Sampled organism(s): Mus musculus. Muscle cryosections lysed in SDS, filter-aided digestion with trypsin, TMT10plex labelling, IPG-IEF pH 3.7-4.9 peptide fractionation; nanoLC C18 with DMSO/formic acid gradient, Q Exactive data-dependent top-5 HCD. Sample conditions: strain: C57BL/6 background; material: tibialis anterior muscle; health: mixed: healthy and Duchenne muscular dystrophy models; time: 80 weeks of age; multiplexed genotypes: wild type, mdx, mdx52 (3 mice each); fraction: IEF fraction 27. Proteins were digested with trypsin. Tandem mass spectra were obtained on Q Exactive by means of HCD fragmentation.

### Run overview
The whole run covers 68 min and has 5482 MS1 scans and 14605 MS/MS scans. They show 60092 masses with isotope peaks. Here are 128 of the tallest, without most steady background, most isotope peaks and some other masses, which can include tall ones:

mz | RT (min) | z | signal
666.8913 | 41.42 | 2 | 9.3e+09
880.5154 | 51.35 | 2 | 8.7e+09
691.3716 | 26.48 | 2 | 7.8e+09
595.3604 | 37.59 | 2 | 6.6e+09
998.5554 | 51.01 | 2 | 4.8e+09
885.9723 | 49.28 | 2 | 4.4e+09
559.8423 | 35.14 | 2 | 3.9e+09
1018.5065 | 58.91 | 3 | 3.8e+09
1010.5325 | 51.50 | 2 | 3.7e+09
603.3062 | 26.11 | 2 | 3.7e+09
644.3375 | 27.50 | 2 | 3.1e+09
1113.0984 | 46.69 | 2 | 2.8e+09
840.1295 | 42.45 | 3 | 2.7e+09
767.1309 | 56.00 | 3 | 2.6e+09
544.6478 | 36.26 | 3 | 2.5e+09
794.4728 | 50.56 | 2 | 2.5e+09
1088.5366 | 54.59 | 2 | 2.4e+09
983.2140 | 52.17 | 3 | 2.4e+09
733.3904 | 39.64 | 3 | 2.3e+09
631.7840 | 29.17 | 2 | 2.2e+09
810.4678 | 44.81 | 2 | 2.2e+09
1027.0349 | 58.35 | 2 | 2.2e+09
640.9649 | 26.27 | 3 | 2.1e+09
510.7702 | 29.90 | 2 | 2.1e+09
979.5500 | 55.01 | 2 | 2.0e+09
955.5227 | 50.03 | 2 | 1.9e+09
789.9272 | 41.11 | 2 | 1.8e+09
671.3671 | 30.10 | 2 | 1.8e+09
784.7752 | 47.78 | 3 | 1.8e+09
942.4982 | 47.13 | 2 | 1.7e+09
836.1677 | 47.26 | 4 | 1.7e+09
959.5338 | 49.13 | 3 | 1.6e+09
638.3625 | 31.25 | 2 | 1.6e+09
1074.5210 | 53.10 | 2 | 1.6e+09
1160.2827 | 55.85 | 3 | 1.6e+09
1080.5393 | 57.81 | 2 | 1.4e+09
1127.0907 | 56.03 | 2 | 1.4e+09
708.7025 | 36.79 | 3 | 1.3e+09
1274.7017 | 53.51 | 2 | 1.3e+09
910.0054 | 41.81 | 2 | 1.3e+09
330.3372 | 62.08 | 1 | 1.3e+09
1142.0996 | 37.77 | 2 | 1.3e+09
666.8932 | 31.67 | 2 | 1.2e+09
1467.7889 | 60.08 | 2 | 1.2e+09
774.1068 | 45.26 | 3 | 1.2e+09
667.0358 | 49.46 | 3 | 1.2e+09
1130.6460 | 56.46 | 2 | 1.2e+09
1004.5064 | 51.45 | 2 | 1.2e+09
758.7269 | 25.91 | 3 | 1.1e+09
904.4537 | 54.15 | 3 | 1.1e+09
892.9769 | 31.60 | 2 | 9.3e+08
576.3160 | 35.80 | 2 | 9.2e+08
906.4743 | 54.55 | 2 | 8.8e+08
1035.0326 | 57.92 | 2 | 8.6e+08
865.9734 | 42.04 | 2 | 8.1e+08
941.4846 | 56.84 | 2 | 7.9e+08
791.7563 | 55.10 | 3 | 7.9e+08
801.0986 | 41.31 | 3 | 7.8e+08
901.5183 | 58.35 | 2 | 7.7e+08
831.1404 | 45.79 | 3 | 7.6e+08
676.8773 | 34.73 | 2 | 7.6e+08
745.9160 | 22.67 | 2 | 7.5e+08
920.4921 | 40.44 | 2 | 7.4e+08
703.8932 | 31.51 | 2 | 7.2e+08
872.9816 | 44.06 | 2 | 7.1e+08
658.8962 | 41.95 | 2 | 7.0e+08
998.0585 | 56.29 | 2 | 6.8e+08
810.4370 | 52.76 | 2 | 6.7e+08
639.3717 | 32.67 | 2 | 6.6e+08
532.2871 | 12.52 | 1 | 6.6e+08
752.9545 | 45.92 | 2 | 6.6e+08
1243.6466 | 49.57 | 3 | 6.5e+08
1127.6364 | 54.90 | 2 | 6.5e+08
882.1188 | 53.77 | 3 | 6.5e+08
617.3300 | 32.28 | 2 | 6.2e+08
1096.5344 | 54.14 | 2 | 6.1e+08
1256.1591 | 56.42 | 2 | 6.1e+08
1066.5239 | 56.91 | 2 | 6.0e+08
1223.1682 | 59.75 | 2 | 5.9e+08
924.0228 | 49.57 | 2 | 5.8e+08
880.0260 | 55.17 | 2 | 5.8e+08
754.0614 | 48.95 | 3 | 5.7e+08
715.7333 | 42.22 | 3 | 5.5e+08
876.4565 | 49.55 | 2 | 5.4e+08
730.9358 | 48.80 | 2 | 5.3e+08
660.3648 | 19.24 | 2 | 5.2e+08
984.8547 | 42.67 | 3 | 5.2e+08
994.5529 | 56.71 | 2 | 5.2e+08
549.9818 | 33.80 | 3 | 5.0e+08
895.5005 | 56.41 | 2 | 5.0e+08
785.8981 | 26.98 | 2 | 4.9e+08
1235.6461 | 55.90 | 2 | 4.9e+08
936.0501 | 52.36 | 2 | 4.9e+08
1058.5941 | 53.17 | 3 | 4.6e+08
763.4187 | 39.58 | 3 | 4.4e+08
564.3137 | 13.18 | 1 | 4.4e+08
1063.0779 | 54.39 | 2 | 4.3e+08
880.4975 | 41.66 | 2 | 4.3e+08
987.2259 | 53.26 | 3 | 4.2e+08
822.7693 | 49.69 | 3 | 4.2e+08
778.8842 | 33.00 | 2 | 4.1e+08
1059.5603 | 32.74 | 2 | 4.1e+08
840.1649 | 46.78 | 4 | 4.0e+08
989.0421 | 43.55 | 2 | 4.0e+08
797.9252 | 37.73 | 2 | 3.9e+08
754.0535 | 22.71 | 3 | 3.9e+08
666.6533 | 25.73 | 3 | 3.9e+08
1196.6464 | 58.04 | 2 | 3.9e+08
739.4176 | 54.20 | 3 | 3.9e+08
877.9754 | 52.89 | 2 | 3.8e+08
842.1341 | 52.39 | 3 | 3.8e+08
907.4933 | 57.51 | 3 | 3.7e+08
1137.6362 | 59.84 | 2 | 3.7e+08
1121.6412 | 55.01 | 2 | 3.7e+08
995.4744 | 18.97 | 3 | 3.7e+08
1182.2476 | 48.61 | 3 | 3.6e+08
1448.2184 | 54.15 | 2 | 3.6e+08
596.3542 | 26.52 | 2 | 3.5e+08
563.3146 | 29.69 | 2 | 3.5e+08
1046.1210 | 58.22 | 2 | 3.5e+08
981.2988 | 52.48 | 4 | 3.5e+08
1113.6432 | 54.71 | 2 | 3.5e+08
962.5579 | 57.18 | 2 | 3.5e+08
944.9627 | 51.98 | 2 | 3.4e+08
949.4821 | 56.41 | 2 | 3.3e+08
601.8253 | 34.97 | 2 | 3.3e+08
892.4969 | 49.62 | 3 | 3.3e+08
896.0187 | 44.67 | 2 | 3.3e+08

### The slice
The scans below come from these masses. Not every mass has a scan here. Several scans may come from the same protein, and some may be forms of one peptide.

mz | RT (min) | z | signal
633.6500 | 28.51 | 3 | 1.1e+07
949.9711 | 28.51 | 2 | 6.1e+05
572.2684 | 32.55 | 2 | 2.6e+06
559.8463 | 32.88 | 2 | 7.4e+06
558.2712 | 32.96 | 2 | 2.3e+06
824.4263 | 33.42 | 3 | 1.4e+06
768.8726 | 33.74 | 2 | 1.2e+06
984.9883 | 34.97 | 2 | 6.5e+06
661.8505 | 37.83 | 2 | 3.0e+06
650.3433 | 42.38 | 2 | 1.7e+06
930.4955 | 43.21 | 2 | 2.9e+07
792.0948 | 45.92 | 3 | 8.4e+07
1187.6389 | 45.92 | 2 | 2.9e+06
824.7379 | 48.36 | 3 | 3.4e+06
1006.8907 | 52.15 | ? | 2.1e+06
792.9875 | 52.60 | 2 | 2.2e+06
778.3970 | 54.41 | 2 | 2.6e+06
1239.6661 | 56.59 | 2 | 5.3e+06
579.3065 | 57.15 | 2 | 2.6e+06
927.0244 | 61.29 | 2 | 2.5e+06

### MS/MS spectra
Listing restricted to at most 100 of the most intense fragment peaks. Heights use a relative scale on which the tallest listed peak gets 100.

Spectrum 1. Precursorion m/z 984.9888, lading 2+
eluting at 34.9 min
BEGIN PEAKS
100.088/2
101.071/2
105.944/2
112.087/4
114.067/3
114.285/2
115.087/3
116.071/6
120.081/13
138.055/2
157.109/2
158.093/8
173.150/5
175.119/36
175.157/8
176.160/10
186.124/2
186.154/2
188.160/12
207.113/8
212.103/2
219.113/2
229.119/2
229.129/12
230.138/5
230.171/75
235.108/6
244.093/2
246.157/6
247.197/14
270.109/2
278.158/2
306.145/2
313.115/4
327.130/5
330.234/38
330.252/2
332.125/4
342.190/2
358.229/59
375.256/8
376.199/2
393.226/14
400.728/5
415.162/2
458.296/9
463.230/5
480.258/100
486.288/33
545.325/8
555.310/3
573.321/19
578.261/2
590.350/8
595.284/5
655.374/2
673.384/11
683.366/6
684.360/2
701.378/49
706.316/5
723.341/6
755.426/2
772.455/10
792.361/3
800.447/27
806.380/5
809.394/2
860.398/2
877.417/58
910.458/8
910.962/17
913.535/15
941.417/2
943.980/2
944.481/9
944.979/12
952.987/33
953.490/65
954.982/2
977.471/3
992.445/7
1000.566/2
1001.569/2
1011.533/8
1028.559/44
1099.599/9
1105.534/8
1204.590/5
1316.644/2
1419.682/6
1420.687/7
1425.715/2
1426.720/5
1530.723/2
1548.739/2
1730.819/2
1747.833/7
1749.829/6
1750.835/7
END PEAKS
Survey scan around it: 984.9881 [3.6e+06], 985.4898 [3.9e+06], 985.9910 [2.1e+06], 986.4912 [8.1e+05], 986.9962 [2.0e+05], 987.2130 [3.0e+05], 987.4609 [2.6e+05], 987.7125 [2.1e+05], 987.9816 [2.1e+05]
Labelled peaks: y4 480.258 | tag ion 230.171 | p-CH4SO++ iso1 953.490 | b1 358.229 | y8-CH4SO 877.417 | b4 701.378 | b7 1028.559 | a1 330.234 | y1 175.119 | p-CH4SO++ 952.987 | b2 486.288 | b5 800.447 | b3 573.321 | b6 913.535 | y3 393.226 | imm. F 120.081 | y2-NH3 229.129 | a4 673.384 | a5 772.455 | a2 458.296 | b8 1099.599 | internal SF-CO 207.113 | y10-CH4SO 1105.534 | y1-NH3 158.093 | a3 545.325 | b7-NH3 1011.533 | y13-CH4SO iso1 1420.687 | y9-CH4SO 992.445 | y2 246.157 | y13-CH4SO 1419.682 | y6 723.341 | internal SF 235.108 | b4-H2O 683.366 | y11-CH4SO 1204.590 | y4-NH3 463.230 | y6-NH3 706.316 | y5 595.284 | y14++ 806.380 | imm. R-NH3 112.087 | b3-H2O 555.310 | b11-CH4SO 1425.715 | imm. Q 101.071 | internal QD 244.093 | y8 941.417 | internal LD 229.119 | y3-NH3 376.199 | y5-NH3 578.261 | a7 iso1 1001.569 | y1-H2O 157.109 | internal FA 219.113 | a7 1000.566 | internal SFA 306.145
Possible identities:
1. (+229.16)-QQSQVLDAM(+15.99)QDSFAR: high
Protein: Clusterin (Clu, Q06890)

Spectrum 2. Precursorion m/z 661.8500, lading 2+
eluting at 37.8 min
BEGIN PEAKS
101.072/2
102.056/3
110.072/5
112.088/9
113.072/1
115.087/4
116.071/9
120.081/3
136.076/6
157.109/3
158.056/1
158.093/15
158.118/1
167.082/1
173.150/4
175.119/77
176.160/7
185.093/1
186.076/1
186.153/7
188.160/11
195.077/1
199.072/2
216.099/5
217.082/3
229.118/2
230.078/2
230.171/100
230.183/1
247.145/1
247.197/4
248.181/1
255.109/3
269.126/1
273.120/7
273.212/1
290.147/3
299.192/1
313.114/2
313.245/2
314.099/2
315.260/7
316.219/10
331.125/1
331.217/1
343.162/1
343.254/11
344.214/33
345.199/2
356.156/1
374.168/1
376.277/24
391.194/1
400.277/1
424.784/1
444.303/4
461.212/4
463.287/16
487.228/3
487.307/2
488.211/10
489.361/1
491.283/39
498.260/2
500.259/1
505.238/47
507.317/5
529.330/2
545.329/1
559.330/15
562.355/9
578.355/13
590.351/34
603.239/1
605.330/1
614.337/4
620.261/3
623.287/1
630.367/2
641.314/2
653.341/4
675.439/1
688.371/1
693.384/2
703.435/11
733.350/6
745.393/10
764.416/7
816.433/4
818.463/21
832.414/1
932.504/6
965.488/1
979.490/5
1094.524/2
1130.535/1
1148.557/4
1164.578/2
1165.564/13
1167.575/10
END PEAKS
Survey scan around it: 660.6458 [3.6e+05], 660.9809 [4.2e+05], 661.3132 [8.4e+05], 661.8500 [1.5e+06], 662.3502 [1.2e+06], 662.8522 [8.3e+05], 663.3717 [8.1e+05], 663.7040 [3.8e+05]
Labelled peaks: tag ion 230.171 | y1 175.119 | y4 505.238 | b2 491.283 | b3 590.351 | b1 344.214 | b5 818.463 | a2 463.287 | y1-NH3 158.093 | b4 703.435 | y4-NH3 488.211 | a1 316.219 | imm. R-NH3 112.088 | a3 562.355 | y2-NH3 273.120 | b6 932.504 | y6 733.350 | y8 979.490 | internal NT 216.099 | p-NH3++ 653.341 | y1-H2O 157.109 | y4-H2O 487.228 | internal TD 217.082 | y5 620.261 | y2 290.147 | imm. F 120.081 | internal DN 230.078 | internal LD 229.118 | internal TD-H2O 199.072 | internal DNT-H2O 313.114 | a4 675.439 | y7 832.414 | internal LDN 343.162 | y3-NH3 374.168 | internal FV 247.145 | internal DNT 331.125 | y3 391.194 | y5-NH3 603.239
Possible identities:
1. (+229.16)-NFVLDNTDR: high
Protein: Cap-specific mRNA (nucleoside-2'-O-)-methyltransferase 1 (Cmtr1, Q9DBC3)

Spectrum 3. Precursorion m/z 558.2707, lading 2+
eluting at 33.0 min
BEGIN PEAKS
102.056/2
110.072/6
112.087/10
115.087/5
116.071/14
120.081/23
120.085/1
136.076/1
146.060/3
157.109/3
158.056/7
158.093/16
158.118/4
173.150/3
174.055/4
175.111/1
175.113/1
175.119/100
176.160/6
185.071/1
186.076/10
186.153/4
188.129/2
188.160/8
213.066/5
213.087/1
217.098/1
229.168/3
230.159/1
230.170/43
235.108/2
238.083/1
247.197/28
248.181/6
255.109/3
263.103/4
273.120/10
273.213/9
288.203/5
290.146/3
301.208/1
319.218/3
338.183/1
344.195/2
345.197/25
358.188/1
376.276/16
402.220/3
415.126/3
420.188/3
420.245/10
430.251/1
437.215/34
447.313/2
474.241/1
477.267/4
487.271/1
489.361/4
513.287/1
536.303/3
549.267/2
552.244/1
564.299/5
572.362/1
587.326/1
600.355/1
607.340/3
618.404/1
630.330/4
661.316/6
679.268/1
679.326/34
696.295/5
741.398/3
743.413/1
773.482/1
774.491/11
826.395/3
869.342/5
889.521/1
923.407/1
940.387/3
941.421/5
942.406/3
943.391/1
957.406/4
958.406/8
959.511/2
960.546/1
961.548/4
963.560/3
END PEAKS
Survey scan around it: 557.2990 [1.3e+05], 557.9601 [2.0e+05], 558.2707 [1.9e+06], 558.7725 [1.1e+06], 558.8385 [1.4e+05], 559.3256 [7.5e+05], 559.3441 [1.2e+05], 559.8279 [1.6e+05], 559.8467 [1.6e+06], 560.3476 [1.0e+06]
Labelled peaks: y1 175.119 | tag ion 230.170 | b4 679.326 | y3 437.215 | imm. F 120.081 | y1-NH3 158.093 | imm. R-NH3 112.087 | b1 420.245 | y2-NH3 273.120 | b4-H2O 661.316 | b3 564.299 | b6 941.421 | y6 696.295 | internal DF 263.103 | b2 477.267 | y3-NH3 420.188 | a3 536.303 | y2 290.146 | y1-H2O 157.109 | b5 826.395 | internal DF-CO 235.108 | p-H2O++ 549.267 | y6-NH3 679.268 | y4 552.244 | b6-H2O 923.407
Possible identities:
1. (+229.16)-W(+3.99)GSDFDR: fairly high
Protein: Unconventional myosin-XVIIIa (Myo18a, A0A4Y5WWJ7)

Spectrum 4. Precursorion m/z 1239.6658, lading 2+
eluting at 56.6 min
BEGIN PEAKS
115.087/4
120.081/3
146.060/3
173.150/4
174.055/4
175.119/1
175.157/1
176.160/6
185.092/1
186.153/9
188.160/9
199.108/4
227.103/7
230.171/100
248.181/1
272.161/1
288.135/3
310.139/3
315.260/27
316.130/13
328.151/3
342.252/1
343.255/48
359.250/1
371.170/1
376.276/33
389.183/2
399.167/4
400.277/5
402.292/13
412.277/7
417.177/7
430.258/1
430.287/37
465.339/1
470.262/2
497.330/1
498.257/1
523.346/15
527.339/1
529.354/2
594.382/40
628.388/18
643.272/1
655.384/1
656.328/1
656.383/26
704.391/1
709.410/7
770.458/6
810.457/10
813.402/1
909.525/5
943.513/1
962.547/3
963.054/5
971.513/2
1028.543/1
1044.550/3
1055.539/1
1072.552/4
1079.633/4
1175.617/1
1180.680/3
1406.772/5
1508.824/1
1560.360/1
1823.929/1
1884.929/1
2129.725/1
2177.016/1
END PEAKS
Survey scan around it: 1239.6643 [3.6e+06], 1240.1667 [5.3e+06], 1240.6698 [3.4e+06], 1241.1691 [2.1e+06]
Labelled peaks: tag ion 230.171 | b1 343.255 | y3 594.382 | b2 430.287 | y1 376.276 | a1 315.260 | b4 656.383 | a4 628.388 | y2 523.346 | a2 402.292 | internal PW(+31.99) 316.130 | y5 810.457 | internal PE 227.103 | internal PW(+31.99)T 417.177 | y4 709.410 | b2-H2O 412.277 | y11 1406.772 | y6 909.525 | y8 1079.633 | internal TP 199.108 | internal PW(+31.99)T-H2O 399.167 | b7 1072.552 | y9 1180.680 | internal PW(+31.99)-CO 288.135 | imm. F 120.081 | internal TPE-H2O 310.139 | internal TPE 328.151 | b6 971.513 | internal PETGL 498.257 | a6 943.513 | b3 527.339 | internal PEPW(+31.99)T 643.272 | internal SP 185.092 | internal TGL 272.161 | y1-NH3 359.250
Possible identities:
1. (+229.16)-LSPEPW(+31.99)TPETGLVTDAFK(+229.16): fairly high
Protein: Long-chain-fatty-acid--CoA ligase 4 (Acsl4, Q9QUJ7)

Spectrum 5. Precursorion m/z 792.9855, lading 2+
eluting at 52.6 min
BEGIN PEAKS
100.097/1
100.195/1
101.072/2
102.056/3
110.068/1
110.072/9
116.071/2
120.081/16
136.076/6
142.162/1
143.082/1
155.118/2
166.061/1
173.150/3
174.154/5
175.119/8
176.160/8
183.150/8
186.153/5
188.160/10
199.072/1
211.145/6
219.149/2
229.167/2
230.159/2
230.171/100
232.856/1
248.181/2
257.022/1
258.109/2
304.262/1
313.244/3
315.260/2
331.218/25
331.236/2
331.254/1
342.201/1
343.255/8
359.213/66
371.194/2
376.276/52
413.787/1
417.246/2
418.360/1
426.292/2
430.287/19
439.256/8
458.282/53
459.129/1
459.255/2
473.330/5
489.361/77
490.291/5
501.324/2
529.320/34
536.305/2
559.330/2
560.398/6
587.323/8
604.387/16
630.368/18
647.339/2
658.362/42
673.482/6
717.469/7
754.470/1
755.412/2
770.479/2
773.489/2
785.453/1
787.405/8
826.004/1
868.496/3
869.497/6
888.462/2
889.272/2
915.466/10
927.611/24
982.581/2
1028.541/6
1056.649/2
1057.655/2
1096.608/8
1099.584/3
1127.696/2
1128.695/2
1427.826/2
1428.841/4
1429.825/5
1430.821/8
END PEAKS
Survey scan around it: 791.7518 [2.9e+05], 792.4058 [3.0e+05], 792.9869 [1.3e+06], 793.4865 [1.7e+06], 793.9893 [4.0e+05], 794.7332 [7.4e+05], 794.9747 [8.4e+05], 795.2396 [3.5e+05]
Labelled peaks: tag ion 230.171 | y2 489.361 | b1 359.213 | b2 458.282 | y1 376.276 | b4 658.362 | b3 529.320 | a1 331.218 | y6 927.611 | a2 430.287 | a4 630.368 | y3 604.387 | b8 1096.608 | internal PL-CO 183.150 | internal PLLD 439.256 | y4 717.469 | internal PL 211.145 | b6 868.496 | imm. E 102.056 | y8 iso1 1128.695 | b5 755.412 | y8 1127.696 | y7 iso1 1057.655 | a3 501.324 | y7 1056.649 | internal LLD 342.201
Possible identities:
1. (+229.16)-EVAEPLLDLK(+229.16): high
Protein: FH1/FH2 domain-containing protein 3 (Fhod3, Q76LL6)

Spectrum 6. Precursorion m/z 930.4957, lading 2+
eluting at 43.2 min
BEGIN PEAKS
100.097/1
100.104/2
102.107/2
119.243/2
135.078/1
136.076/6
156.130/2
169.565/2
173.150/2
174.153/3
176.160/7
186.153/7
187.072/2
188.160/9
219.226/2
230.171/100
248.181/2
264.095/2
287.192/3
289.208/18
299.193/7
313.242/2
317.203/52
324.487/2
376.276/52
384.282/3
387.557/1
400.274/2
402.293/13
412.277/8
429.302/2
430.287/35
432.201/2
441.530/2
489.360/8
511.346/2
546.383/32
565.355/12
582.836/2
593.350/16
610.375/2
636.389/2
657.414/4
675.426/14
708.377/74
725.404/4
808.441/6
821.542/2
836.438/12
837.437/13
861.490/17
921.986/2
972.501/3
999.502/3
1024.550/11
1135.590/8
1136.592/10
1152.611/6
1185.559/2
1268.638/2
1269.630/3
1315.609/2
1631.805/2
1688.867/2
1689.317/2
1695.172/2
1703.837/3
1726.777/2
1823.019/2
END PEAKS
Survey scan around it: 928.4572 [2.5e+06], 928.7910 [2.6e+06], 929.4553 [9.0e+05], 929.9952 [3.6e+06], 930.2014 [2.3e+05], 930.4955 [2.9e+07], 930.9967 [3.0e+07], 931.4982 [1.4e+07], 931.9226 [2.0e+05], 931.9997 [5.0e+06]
Labelled peaks: tag ion 230.171 | b4 708.377 | y1 376.276 | b1 317.203 | b2 430.287 | y3 546.383 | a1 289.208 | y6 861.490 | b3 593.350 | y4 675.426 | a2 402.293 | b5 836.438 | a3 565.355 | y7 1024.550 | y8-NH3 iso1 1136.592 | y2 489.360 | b2-H2O 412.277 | y8-NH3 1135.590 | y8 1152.611 | imm. Y 136.076 | a5 808.441 | y4-H2O 657.414 | b6 999.502 | b8 1185.559 | p-NH3++ 921.986 | internal GE 187.072
Possible identities:
1. (+229.16)-SLYDQYGEEGLK(+229.16): high
Protein: DnaJ homolog subfamily B member 5 (Dnajb5, O89114)

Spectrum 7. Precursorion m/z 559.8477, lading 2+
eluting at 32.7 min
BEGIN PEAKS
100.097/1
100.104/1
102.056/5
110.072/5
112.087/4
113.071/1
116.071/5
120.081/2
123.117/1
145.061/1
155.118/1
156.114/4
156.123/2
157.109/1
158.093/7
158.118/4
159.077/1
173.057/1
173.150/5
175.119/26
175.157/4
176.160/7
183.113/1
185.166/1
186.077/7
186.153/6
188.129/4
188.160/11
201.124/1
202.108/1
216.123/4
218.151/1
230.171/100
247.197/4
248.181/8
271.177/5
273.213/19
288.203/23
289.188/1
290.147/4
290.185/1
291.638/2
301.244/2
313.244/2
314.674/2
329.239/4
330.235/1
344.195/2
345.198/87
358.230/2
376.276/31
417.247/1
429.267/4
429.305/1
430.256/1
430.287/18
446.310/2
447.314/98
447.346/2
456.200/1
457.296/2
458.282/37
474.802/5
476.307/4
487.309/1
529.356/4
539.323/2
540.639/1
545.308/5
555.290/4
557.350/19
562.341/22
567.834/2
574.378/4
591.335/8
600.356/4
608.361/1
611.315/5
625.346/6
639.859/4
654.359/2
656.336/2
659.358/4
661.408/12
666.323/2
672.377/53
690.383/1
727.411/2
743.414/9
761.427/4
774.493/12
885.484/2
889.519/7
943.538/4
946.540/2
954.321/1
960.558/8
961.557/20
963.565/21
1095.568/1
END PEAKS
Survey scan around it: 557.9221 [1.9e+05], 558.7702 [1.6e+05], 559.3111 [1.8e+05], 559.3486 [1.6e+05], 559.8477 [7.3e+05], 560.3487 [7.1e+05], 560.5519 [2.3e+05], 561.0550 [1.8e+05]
Labelled peaks: no ion series assigned
Possible identities: no reliable match

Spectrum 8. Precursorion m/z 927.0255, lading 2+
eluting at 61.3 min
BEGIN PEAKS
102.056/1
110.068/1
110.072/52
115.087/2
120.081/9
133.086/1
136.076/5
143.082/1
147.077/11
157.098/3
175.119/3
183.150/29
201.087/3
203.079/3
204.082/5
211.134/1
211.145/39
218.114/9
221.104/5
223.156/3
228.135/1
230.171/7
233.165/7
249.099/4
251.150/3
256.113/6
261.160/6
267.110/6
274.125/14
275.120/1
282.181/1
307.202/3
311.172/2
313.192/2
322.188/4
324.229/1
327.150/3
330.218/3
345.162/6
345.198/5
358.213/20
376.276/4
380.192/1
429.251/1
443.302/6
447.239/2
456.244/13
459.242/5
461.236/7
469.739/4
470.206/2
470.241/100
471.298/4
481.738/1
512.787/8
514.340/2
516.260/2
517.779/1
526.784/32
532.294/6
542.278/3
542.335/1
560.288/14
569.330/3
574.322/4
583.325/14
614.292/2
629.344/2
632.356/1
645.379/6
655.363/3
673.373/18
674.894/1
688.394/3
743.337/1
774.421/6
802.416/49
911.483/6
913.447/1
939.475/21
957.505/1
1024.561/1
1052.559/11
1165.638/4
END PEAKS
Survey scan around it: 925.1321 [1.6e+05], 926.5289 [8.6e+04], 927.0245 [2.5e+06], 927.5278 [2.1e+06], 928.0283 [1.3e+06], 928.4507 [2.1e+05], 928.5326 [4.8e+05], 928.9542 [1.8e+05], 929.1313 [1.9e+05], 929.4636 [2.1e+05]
Labelled peaks: imm. H 110.072 | b5 802.416 | internal LP 211.145 | b7++ 526.784 | internal LP-CO 183.150 | b6 939.475 | internal PLF 358.213 | b4 673.373 | b8++ 583.325 | b3 560.288 | b7 1052.559 | y1 147.077 | y2 218.114 | imm. F 120.081 | internal LF-CO 233.165 | y4-NH3 461.236 | tag ion 230.171 | a4 645.379 | a5 774.421 | a6 911.483 | a3 532.294 | internal EH 267.110 | internal LF 261.160 | b1 345.198 | b2 459.242 | b8 1165.638 | y5-NH3 574.322 | internal EH-H2O 249.099 | internal LPLF 471.298 | y2-NH3 201.087 | b4-H2O 655.363 | b3-H2O 542.278 | internal HL-CO 223.156 | internal HL 251.150 | a7 1024.561 | internal LLP 324.229 | b7-H2O++ 517.779 | imm. E 102.056 | internal IEH 380.192 | internal PLFLA 542.335
Possible identities:
1. (+229.16)-DNTIEHLLPLFLAQ: high
Protein: Serine/threonine-protein phosphatase 2A 65 kDa regulatory subunit A alpha isoform (Ppp2r1a, Q76MZ3)

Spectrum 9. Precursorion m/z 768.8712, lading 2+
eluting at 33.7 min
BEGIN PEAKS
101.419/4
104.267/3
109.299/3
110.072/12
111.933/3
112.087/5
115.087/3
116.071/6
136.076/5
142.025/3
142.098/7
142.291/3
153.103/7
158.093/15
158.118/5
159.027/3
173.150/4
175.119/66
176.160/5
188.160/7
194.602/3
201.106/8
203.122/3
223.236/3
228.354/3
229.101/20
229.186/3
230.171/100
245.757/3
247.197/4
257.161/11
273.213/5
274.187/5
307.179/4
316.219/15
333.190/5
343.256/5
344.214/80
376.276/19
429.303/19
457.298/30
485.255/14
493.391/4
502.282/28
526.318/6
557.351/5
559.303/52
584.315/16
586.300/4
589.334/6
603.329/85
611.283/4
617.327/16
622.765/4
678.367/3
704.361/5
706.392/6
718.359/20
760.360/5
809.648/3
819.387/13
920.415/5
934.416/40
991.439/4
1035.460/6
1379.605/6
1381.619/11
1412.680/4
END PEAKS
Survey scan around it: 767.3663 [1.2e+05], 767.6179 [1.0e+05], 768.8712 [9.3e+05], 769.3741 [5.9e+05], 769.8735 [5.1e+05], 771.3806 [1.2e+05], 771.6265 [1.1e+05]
Labelled peaks: tag ion 230.171 | y5 603.329 | b1 344.214 | y1 175.119 | b6 934.416 | b2 457.298 | y4 502.282 | internal PM 229.101 | y6 718.359 | a2 429.303 | b3 617.327 | y1-NH3 158.093 | a1 316.219 | y4-NH3 485.255 | b5 819.387 | y2-NH3 257.161 | internal PM-CO 201.106 | a3 589.334 | b7 1035.460 | imm. R-NH3 112.087 | y8 920.415 | y2 274.187 | b4 704.361 | p-NH3++ 760.360 | y5-NH3 586.300
Possible identities:
1. (+229.16)-NLC(+57.02)SDDTPMVR: high
Protein: Serine/threonine-protein phosphatase 2A 65 kDa regulatory subunit A alpha isoform (Ppp2r1a, Q76MZ3)

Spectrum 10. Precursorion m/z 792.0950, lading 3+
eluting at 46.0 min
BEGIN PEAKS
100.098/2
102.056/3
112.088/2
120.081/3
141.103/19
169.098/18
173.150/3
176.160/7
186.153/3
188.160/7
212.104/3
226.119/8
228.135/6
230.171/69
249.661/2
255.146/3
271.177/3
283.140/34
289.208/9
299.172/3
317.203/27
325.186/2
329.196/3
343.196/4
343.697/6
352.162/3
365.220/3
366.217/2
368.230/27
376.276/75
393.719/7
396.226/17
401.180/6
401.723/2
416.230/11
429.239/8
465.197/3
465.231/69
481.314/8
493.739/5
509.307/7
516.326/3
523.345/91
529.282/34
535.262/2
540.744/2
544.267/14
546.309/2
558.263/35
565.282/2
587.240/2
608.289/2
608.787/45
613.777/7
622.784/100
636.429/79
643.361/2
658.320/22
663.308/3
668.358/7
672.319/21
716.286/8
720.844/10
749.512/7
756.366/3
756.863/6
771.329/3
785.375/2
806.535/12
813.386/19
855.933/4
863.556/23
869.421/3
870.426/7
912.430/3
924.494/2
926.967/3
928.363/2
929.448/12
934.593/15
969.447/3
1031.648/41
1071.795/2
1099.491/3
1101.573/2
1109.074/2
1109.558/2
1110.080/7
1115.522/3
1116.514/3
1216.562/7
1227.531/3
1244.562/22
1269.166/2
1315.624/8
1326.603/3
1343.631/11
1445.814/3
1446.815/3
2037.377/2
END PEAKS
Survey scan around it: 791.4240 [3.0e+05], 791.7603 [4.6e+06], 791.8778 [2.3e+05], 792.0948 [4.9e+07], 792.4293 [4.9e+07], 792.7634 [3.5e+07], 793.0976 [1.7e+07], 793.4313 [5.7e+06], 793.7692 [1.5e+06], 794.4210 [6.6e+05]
Labelled peaks: b9++ 622.784 | y2 523.345 | y3 636.429 | y1 376.276 | b6++ 465.231 | tag ion 230.171 | y8 1031.648 | b8++ 558.263 | internal PAGG 283.140 | b3 529.282 | b1 317.203 | y6 863.556 | b9 1244.562 | b10++ 672.319 | internal PA-CO 141.103 | b14++ 813.386 | internal PA 169.098 | internal PAGGI 396.226 | y7 934.593 | b6 929.448 | y5 806.535 | b10 1343.631 | b11++ 720.844 | a1 289.208 | internal PAG 226.119 | internal PAGGIL 509.307 | a9 1216.562 | b9-H2O++ 613.777 | b4-NH3 668.358 | y4 749.512 | internal GGI 228.135 | internal DRE 401.180 | b7++ 493.739 | b4++ 343.196 | b7-NH3 969.447 | imm. F 120.081 | imm. E 102.056 | b9-NH3 1227.531 | b6-NH3 912.430 | y12 iso1 1446.815 | y8++ 516.326 | b8 1115.522 | y12 1445.814 | b10-H2O++ 663.308 | internal AGGI 299.172 | b12++ 756.366 | b10-NH3 1326.603 | imm. R-NH3 112.088 | internal VPAG 325.186
Possible identities:
1. (+229.16)-SPDREDGEEVPAGGILFK(+229.16): high
Protein: Synemin (Synm, Q70IV5)

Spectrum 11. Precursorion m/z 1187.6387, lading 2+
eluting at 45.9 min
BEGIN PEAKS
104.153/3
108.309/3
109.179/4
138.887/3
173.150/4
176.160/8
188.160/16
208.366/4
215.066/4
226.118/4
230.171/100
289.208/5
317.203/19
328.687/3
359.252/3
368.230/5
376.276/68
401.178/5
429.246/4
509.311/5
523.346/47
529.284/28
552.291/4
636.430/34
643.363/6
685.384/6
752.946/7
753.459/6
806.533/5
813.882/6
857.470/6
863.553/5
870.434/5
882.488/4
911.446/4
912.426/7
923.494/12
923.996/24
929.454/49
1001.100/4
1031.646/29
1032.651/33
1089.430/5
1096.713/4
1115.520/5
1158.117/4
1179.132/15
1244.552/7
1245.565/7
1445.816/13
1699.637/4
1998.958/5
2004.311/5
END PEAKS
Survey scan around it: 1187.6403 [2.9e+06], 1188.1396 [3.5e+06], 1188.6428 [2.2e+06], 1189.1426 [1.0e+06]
Same neutral mass as scan 10, at another charge and at about the same time. Shared peaks include that scan's b9, y1, y2, y3, y5, y6, y8 and y12.
Labelled peaks: tag ion 230.171 | y1 376.276 | b6 929.454 | y2 523.346 | y3 636.430 | y8 iso1 1032.651 | y8 1031.646 | b3 529.284 | y15++ iso1 923.996 | b1 317.203 | p-NH3++ 1179.132 | y12 1445.816 | y15++ 923.494 | b9 iso1 1245.565 | b9 1244.552 | b6-NH3 912.426 | b4 685.384 | internal DRE 401.178 | a1 289.208 | internal PAGGIL 509.311 | y5 806.533 | y6 863.553 | b8 1115.520 | b6-H2O 911.446 | internal PAG 226.118 | y1-NH3 359.252
Possible identities:
1. (+229.16)-SPDREDGEEVPAGGILFK(+229.16): high
Protein: Synemin (Synm, Q70IV5)

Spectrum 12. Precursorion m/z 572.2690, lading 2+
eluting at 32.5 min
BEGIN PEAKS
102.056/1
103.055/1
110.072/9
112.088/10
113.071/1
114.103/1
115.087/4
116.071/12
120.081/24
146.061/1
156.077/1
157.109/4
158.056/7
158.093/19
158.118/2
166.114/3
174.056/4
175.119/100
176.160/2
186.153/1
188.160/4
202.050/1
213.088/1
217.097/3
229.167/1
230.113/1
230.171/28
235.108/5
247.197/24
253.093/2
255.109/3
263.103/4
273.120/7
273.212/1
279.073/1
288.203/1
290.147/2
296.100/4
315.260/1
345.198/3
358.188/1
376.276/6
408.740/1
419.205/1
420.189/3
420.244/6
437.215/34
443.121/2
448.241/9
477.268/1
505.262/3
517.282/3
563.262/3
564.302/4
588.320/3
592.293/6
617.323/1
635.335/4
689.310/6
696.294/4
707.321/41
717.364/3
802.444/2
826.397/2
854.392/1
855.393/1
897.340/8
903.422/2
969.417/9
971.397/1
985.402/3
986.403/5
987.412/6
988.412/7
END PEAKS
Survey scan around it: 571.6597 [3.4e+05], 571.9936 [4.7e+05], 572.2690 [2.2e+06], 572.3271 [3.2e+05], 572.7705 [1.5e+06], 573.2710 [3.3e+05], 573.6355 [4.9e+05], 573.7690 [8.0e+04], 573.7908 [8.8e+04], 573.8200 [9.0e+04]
Compared with scan 3, the neutral mass is about 28.00 Da heavier. Shared peaks include that scan's y1, y2, y3 and y6. Shifted by that mass: scan 3's b1 to 448.241, b2 to 505.262, b3 to 592.293, b4 to 707.321, b5 to 854.392.
Labelled peaks: y1 175.119 | b4 707.321 | y3 437.215 | tag ion 230.171 | imm. F 120.081 | y1-NH3 158.093 | imm. R-NH3 112.088 | b1 448.241 | b6 969.417 | y2-NH3 273.120 | a1 420.244 | b3 592.293 | b4-H2O 689.310 | internal DF-CO 235.108 | a3 564.302 | y6 696.294 | y1-H2O 157.109 | internal DF 263.103 | b2 505.262 | y3-NH3 420.189 | p-H2O++ 563.262 | a5 826.397 | y2 290.147 | y3-H2O 419.205 | a2 477.268 | b5 854.392
Possible identities:
1. (+229.16)-W(+31.99)GSDFDR: fairly high
Protein: Unconventional myosin-XVIIIa (Myo18a, A0A4Y5WWJ7)

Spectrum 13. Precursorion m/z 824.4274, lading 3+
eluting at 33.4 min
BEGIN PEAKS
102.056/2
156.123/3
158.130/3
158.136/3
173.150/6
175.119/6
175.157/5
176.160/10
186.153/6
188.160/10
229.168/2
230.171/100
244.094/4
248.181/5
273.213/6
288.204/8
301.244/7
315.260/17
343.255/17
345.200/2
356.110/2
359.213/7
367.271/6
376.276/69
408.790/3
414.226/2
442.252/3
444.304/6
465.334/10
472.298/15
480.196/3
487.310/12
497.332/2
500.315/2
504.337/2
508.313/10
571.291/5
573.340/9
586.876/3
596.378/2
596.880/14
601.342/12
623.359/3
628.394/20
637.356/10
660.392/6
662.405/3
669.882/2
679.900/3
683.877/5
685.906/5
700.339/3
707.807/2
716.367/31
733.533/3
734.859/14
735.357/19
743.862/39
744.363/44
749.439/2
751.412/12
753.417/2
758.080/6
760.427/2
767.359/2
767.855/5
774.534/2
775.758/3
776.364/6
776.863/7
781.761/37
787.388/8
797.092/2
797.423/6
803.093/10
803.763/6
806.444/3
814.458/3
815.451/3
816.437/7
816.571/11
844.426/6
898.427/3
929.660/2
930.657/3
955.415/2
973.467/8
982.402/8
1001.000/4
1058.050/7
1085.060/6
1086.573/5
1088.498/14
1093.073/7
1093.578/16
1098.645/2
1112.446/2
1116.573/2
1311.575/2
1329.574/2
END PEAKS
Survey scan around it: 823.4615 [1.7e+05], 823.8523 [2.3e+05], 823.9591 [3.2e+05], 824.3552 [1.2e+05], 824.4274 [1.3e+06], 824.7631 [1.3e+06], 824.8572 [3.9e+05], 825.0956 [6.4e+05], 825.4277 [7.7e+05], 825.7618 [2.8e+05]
Labelled peaks: tag ion 230.171 | y1 376.276 | b4 716.367 | b1 343.255 | a1 315.260 | b2 472.298 | b7 1088.498 | b3 601.342 | y3-CH4SO 816.571 | y4-CH4SO++ 465.334 | p-CH4SO+++ 803.093 | a3 573.340 | b6 973.467 | a2 444.304 | y2++ 367.271 | b5 844.426 | y7-NH3++ 683.877 | y2 733.533 | y4-CH4SO 929.660 | y4++ 497.332 | imm. E 102.056
Possible identities:
1. (+229.16)-LEEDQEDM(+15.99)NELM(+15.99)K(+229.16)K(+229.16): high
Protein: Unconventional myosin-XVIIIa (Myo18a, A0A4Y5WWJ7)

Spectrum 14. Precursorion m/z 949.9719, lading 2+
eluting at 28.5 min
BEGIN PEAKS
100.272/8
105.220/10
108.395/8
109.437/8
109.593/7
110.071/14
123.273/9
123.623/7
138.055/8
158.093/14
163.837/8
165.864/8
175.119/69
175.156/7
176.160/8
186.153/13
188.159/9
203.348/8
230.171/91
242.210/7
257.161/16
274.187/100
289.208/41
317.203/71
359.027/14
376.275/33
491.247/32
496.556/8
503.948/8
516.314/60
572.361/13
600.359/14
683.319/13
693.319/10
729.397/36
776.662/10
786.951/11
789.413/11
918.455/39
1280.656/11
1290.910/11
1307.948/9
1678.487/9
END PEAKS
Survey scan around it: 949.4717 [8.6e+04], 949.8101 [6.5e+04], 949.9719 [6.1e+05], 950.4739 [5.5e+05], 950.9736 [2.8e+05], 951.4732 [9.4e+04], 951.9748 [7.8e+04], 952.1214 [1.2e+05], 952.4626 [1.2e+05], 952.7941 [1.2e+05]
Labelled peaks: y2 274.187 | tag ion 230.171 | b1 317.203 | y1 175.119 | y4 516.314 | a1 289.208 | y8 918.455 | b5 729.397 | b7++ 491.247 | y2-NH3 257.161 | b4 600.359 | y1-NH3 158.093 | imm. H 110.071 | a4 572.361 | y7 789.413
Possible identities:
1. (+229.16)-SPSVEHDEASDLEVR: high
Protein: Smoothelin-like protein 2 (Smtnl2, Q8CI12)

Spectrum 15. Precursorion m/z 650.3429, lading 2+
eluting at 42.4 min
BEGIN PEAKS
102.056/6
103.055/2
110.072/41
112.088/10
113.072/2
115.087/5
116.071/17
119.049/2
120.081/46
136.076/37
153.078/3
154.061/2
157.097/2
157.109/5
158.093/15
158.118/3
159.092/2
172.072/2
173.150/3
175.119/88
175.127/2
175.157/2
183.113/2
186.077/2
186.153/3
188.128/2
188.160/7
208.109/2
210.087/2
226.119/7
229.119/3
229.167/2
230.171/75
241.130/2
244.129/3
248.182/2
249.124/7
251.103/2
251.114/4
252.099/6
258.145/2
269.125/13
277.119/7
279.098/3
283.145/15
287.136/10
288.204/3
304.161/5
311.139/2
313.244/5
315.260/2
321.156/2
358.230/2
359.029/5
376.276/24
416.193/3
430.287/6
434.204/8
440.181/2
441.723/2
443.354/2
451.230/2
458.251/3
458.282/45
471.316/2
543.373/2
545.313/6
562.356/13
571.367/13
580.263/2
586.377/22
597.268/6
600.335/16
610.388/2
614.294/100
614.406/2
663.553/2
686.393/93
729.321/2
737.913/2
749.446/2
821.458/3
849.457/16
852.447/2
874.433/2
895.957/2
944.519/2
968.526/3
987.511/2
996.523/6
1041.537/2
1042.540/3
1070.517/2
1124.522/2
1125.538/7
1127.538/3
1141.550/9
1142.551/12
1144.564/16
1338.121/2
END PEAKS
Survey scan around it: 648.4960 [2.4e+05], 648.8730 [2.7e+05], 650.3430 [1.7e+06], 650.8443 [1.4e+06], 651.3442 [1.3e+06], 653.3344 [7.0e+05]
Labelled peaks: y4 614.294 | b3 686.393 | y1 175.119 | tag ion 230.171 | imm. F 120.081 | b1 458.282 | imm. Y 136.076 | b4 849.457 | y1-NH3 158.093 | internal YF-CO 283.145 | b2 571.367 | y2-NH3 287.136 | imm. R-NH3 112.088 | y3-NH3 434.204 | internal FE 277.119 | internal FE-CO 249.124 | a1 430.287 | imm. E 102.056 | b5 996.523 | y4-NH3 597.268 | y2 304.161 | y1-H2O 157.109 | internal ID 229.119 | a5 968.526 | internal DY 279.098 | a4 821.458 | y3 451.230 | y5 729.321 | a2 543.373 | internal YFE 440.181 | internal DY-CO 251.103 | internal YF 311.139
Possible identities:
1. (+229.16)-K(+100.02)IDYFER: fairly high
Protein: Eukaryotic translation initiation factor 3 subunit A (Eif3a, P23116)

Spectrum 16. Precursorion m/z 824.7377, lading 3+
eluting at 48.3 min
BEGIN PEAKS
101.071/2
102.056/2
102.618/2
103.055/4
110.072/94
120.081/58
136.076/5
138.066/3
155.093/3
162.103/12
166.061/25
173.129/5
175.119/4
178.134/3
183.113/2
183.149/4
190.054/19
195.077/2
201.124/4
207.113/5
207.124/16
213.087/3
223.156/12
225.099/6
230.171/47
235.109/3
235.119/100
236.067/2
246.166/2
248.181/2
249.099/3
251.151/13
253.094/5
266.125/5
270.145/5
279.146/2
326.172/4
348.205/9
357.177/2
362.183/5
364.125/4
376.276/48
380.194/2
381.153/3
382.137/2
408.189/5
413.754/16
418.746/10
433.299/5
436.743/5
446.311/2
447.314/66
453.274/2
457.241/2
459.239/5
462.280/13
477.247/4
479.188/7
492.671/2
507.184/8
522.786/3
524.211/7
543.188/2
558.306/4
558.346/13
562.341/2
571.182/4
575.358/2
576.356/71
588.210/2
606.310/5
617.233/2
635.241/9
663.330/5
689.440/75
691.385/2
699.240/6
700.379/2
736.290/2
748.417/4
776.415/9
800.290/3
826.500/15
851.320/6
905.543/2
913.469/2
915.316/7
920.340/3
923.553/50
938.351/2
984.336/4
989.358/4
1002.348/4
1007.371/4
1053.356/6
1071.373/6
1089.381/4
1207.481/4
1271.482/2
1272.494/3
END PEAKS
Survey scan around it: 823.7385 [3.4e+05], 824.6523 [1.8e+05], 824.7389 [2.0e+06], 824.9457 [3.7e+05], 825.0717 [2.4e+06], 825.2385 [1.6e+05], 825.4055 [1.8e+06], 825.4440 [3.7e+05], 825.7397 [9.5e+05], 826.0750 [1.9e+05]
Labelled peaks: internal PH 235.119 | imm. H 110.072 | y4 689.440 | y3 576.356 | y2 447.314 | imm. F 120.081 | y6 923.553 | y1 376.276 | tag ion 230.171 | b1 190.054 | y5++ 413.754 | internal PH-CO 207.124 | y5 826.500 | internal HL 251.151 | y6++ 462.280 | y3-H2O 558.346 | internal HL-CO 223.156 | internal LPH 348.205 | b5-CH4SO 635.241 | b4-CH4SO 507.184 | b7 915.316 | b7-CH4SO 851.320 | b9-H2O 1071.373 | internal DH-CO 225.099 | b5 699.240 | internal DH 253.094 | internal SI-CO 173.129 | internal SF-CO 207.113 | internal HQ 266.125 | internal HLE-H2O 362.183 | internal PHLE 477.247 | b4 571.182 | internal EDH-H2O 364.125 | b9 1089.381 | internal SI 201.124 | b8 1002.348 | b8-H2O 984.336 | internal SF 235.109 | b6 800.290 | internal DHQ 381.153 | b11-H2O iso1 1272.494 | b8-H2O++ 492.671 | b8-CH4SO 938.351 | internal SI-H2O 183.113 | imm. E 102.056 | internal EDH 382.137 | b11-H2O 1271.482 | y6-H2O++ 453.274 | y6-H2O 905.543 | b6-CH4SO 736.290 | a4 543.188 | internal HLE 380.194 | imm. Q 101.071
Possible identities:
1. (+42.01)-M(+15.99)EDHQTDSSISFLPHLEAK(+229.16): high
Protein: Cardiotrophin-1 (Ctf1, A0A0U1RNJ2)

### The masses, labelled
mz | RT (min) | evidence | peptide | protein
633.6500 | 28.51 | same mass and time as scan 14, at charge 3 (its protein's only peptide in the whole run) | (+229.16)-SPSVEHDEASDLEVR | Smtnl2 (rests on one peptide)
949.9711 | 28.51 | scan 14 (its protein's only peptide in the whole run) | (+229.16)-SPSVEHDEASDLEVR | Smtnl2 (rests on one peptide)
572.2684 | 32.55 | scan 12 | (+229.16)-W(+31.99)GSDFDR | Myo18a
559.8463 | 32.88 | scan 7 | unknown | -
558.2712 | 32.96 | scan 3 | (+229.16)-W(+3.99)GSDFDR | Myo18a
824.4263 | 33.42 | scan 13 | (+229.16)-LEEDQEDM(+15.99)NELM(+15.99)K(+229.16)K(+229.16) | Myo18a
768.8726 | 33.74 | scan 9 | (+229.16)-NLC(+57.02)SDDTPMVR | Ppp2r1a
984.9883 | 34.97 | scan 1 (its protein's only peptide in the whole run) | (+229.16)-QQSQVLDAM(+15.99)QDSFAR | Clu (rests on one peptide)
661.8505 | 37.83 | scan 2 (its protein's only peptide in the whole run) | (+229.16)-NFVLDNTDR | Cmtr1 (rests on one peptide)
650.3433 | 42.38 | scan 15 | (+229.16)-K(+100.02)IDYFER | Eif3a
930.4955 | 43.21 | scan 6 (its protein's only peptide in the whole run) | (+229.16)-SLYDQYGEEGLK(+229.16) | Dnajb5 (rests on one peptide)
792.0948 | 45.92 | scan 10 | (+229.16)-SPDREDGEEVPAGGILFK(+229.16) | Synm
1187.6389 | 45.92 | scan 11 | (+229.16)-SPDREDGEEVPAGGILFK(+229.16) | Synm
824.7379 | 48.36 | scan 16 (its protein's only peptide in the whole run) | (+42.01)-M(+15.99)EDHQTDSSISFLPHLEAK(+229.16) | Ctf1 (rests on one peptide)
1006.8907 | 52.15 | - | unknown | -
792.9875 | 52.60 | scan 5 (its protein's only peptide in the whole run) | (+229.16)-EVAEPLLDLK(+229.16) | Fhod3 (rests on one peptide)
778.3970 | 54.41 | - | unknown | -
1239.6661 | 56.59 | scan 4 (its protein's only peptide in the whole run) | (+229.16)-LSPEPW(+31.99)TPETGLVTDAFK(+229.16) | Acsl4 (rests on one peptide)
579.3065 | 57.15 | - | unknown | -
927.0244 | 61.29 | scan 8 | (+229.16)-DNTIEHLLPLFLAQ | Ppp2r1a

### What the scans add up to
- Scans 3, 12 and 13: 2 peptides of Unconventional myosin-XVIIIa (Myo18a, A0A4Y5WWJ7). These scans cover residues 1715-1728 and 2078-2084 of its 2409 residues.
- Scans 8 and 9: 2 peptides of Serine/threonine-protein phosphatase 2A 65 kDa regulatory subunit A alpha isoform (Ppp2r1a, Q76MZ3). These scans cover residues 172-182 and 359-372 of its 589 residues.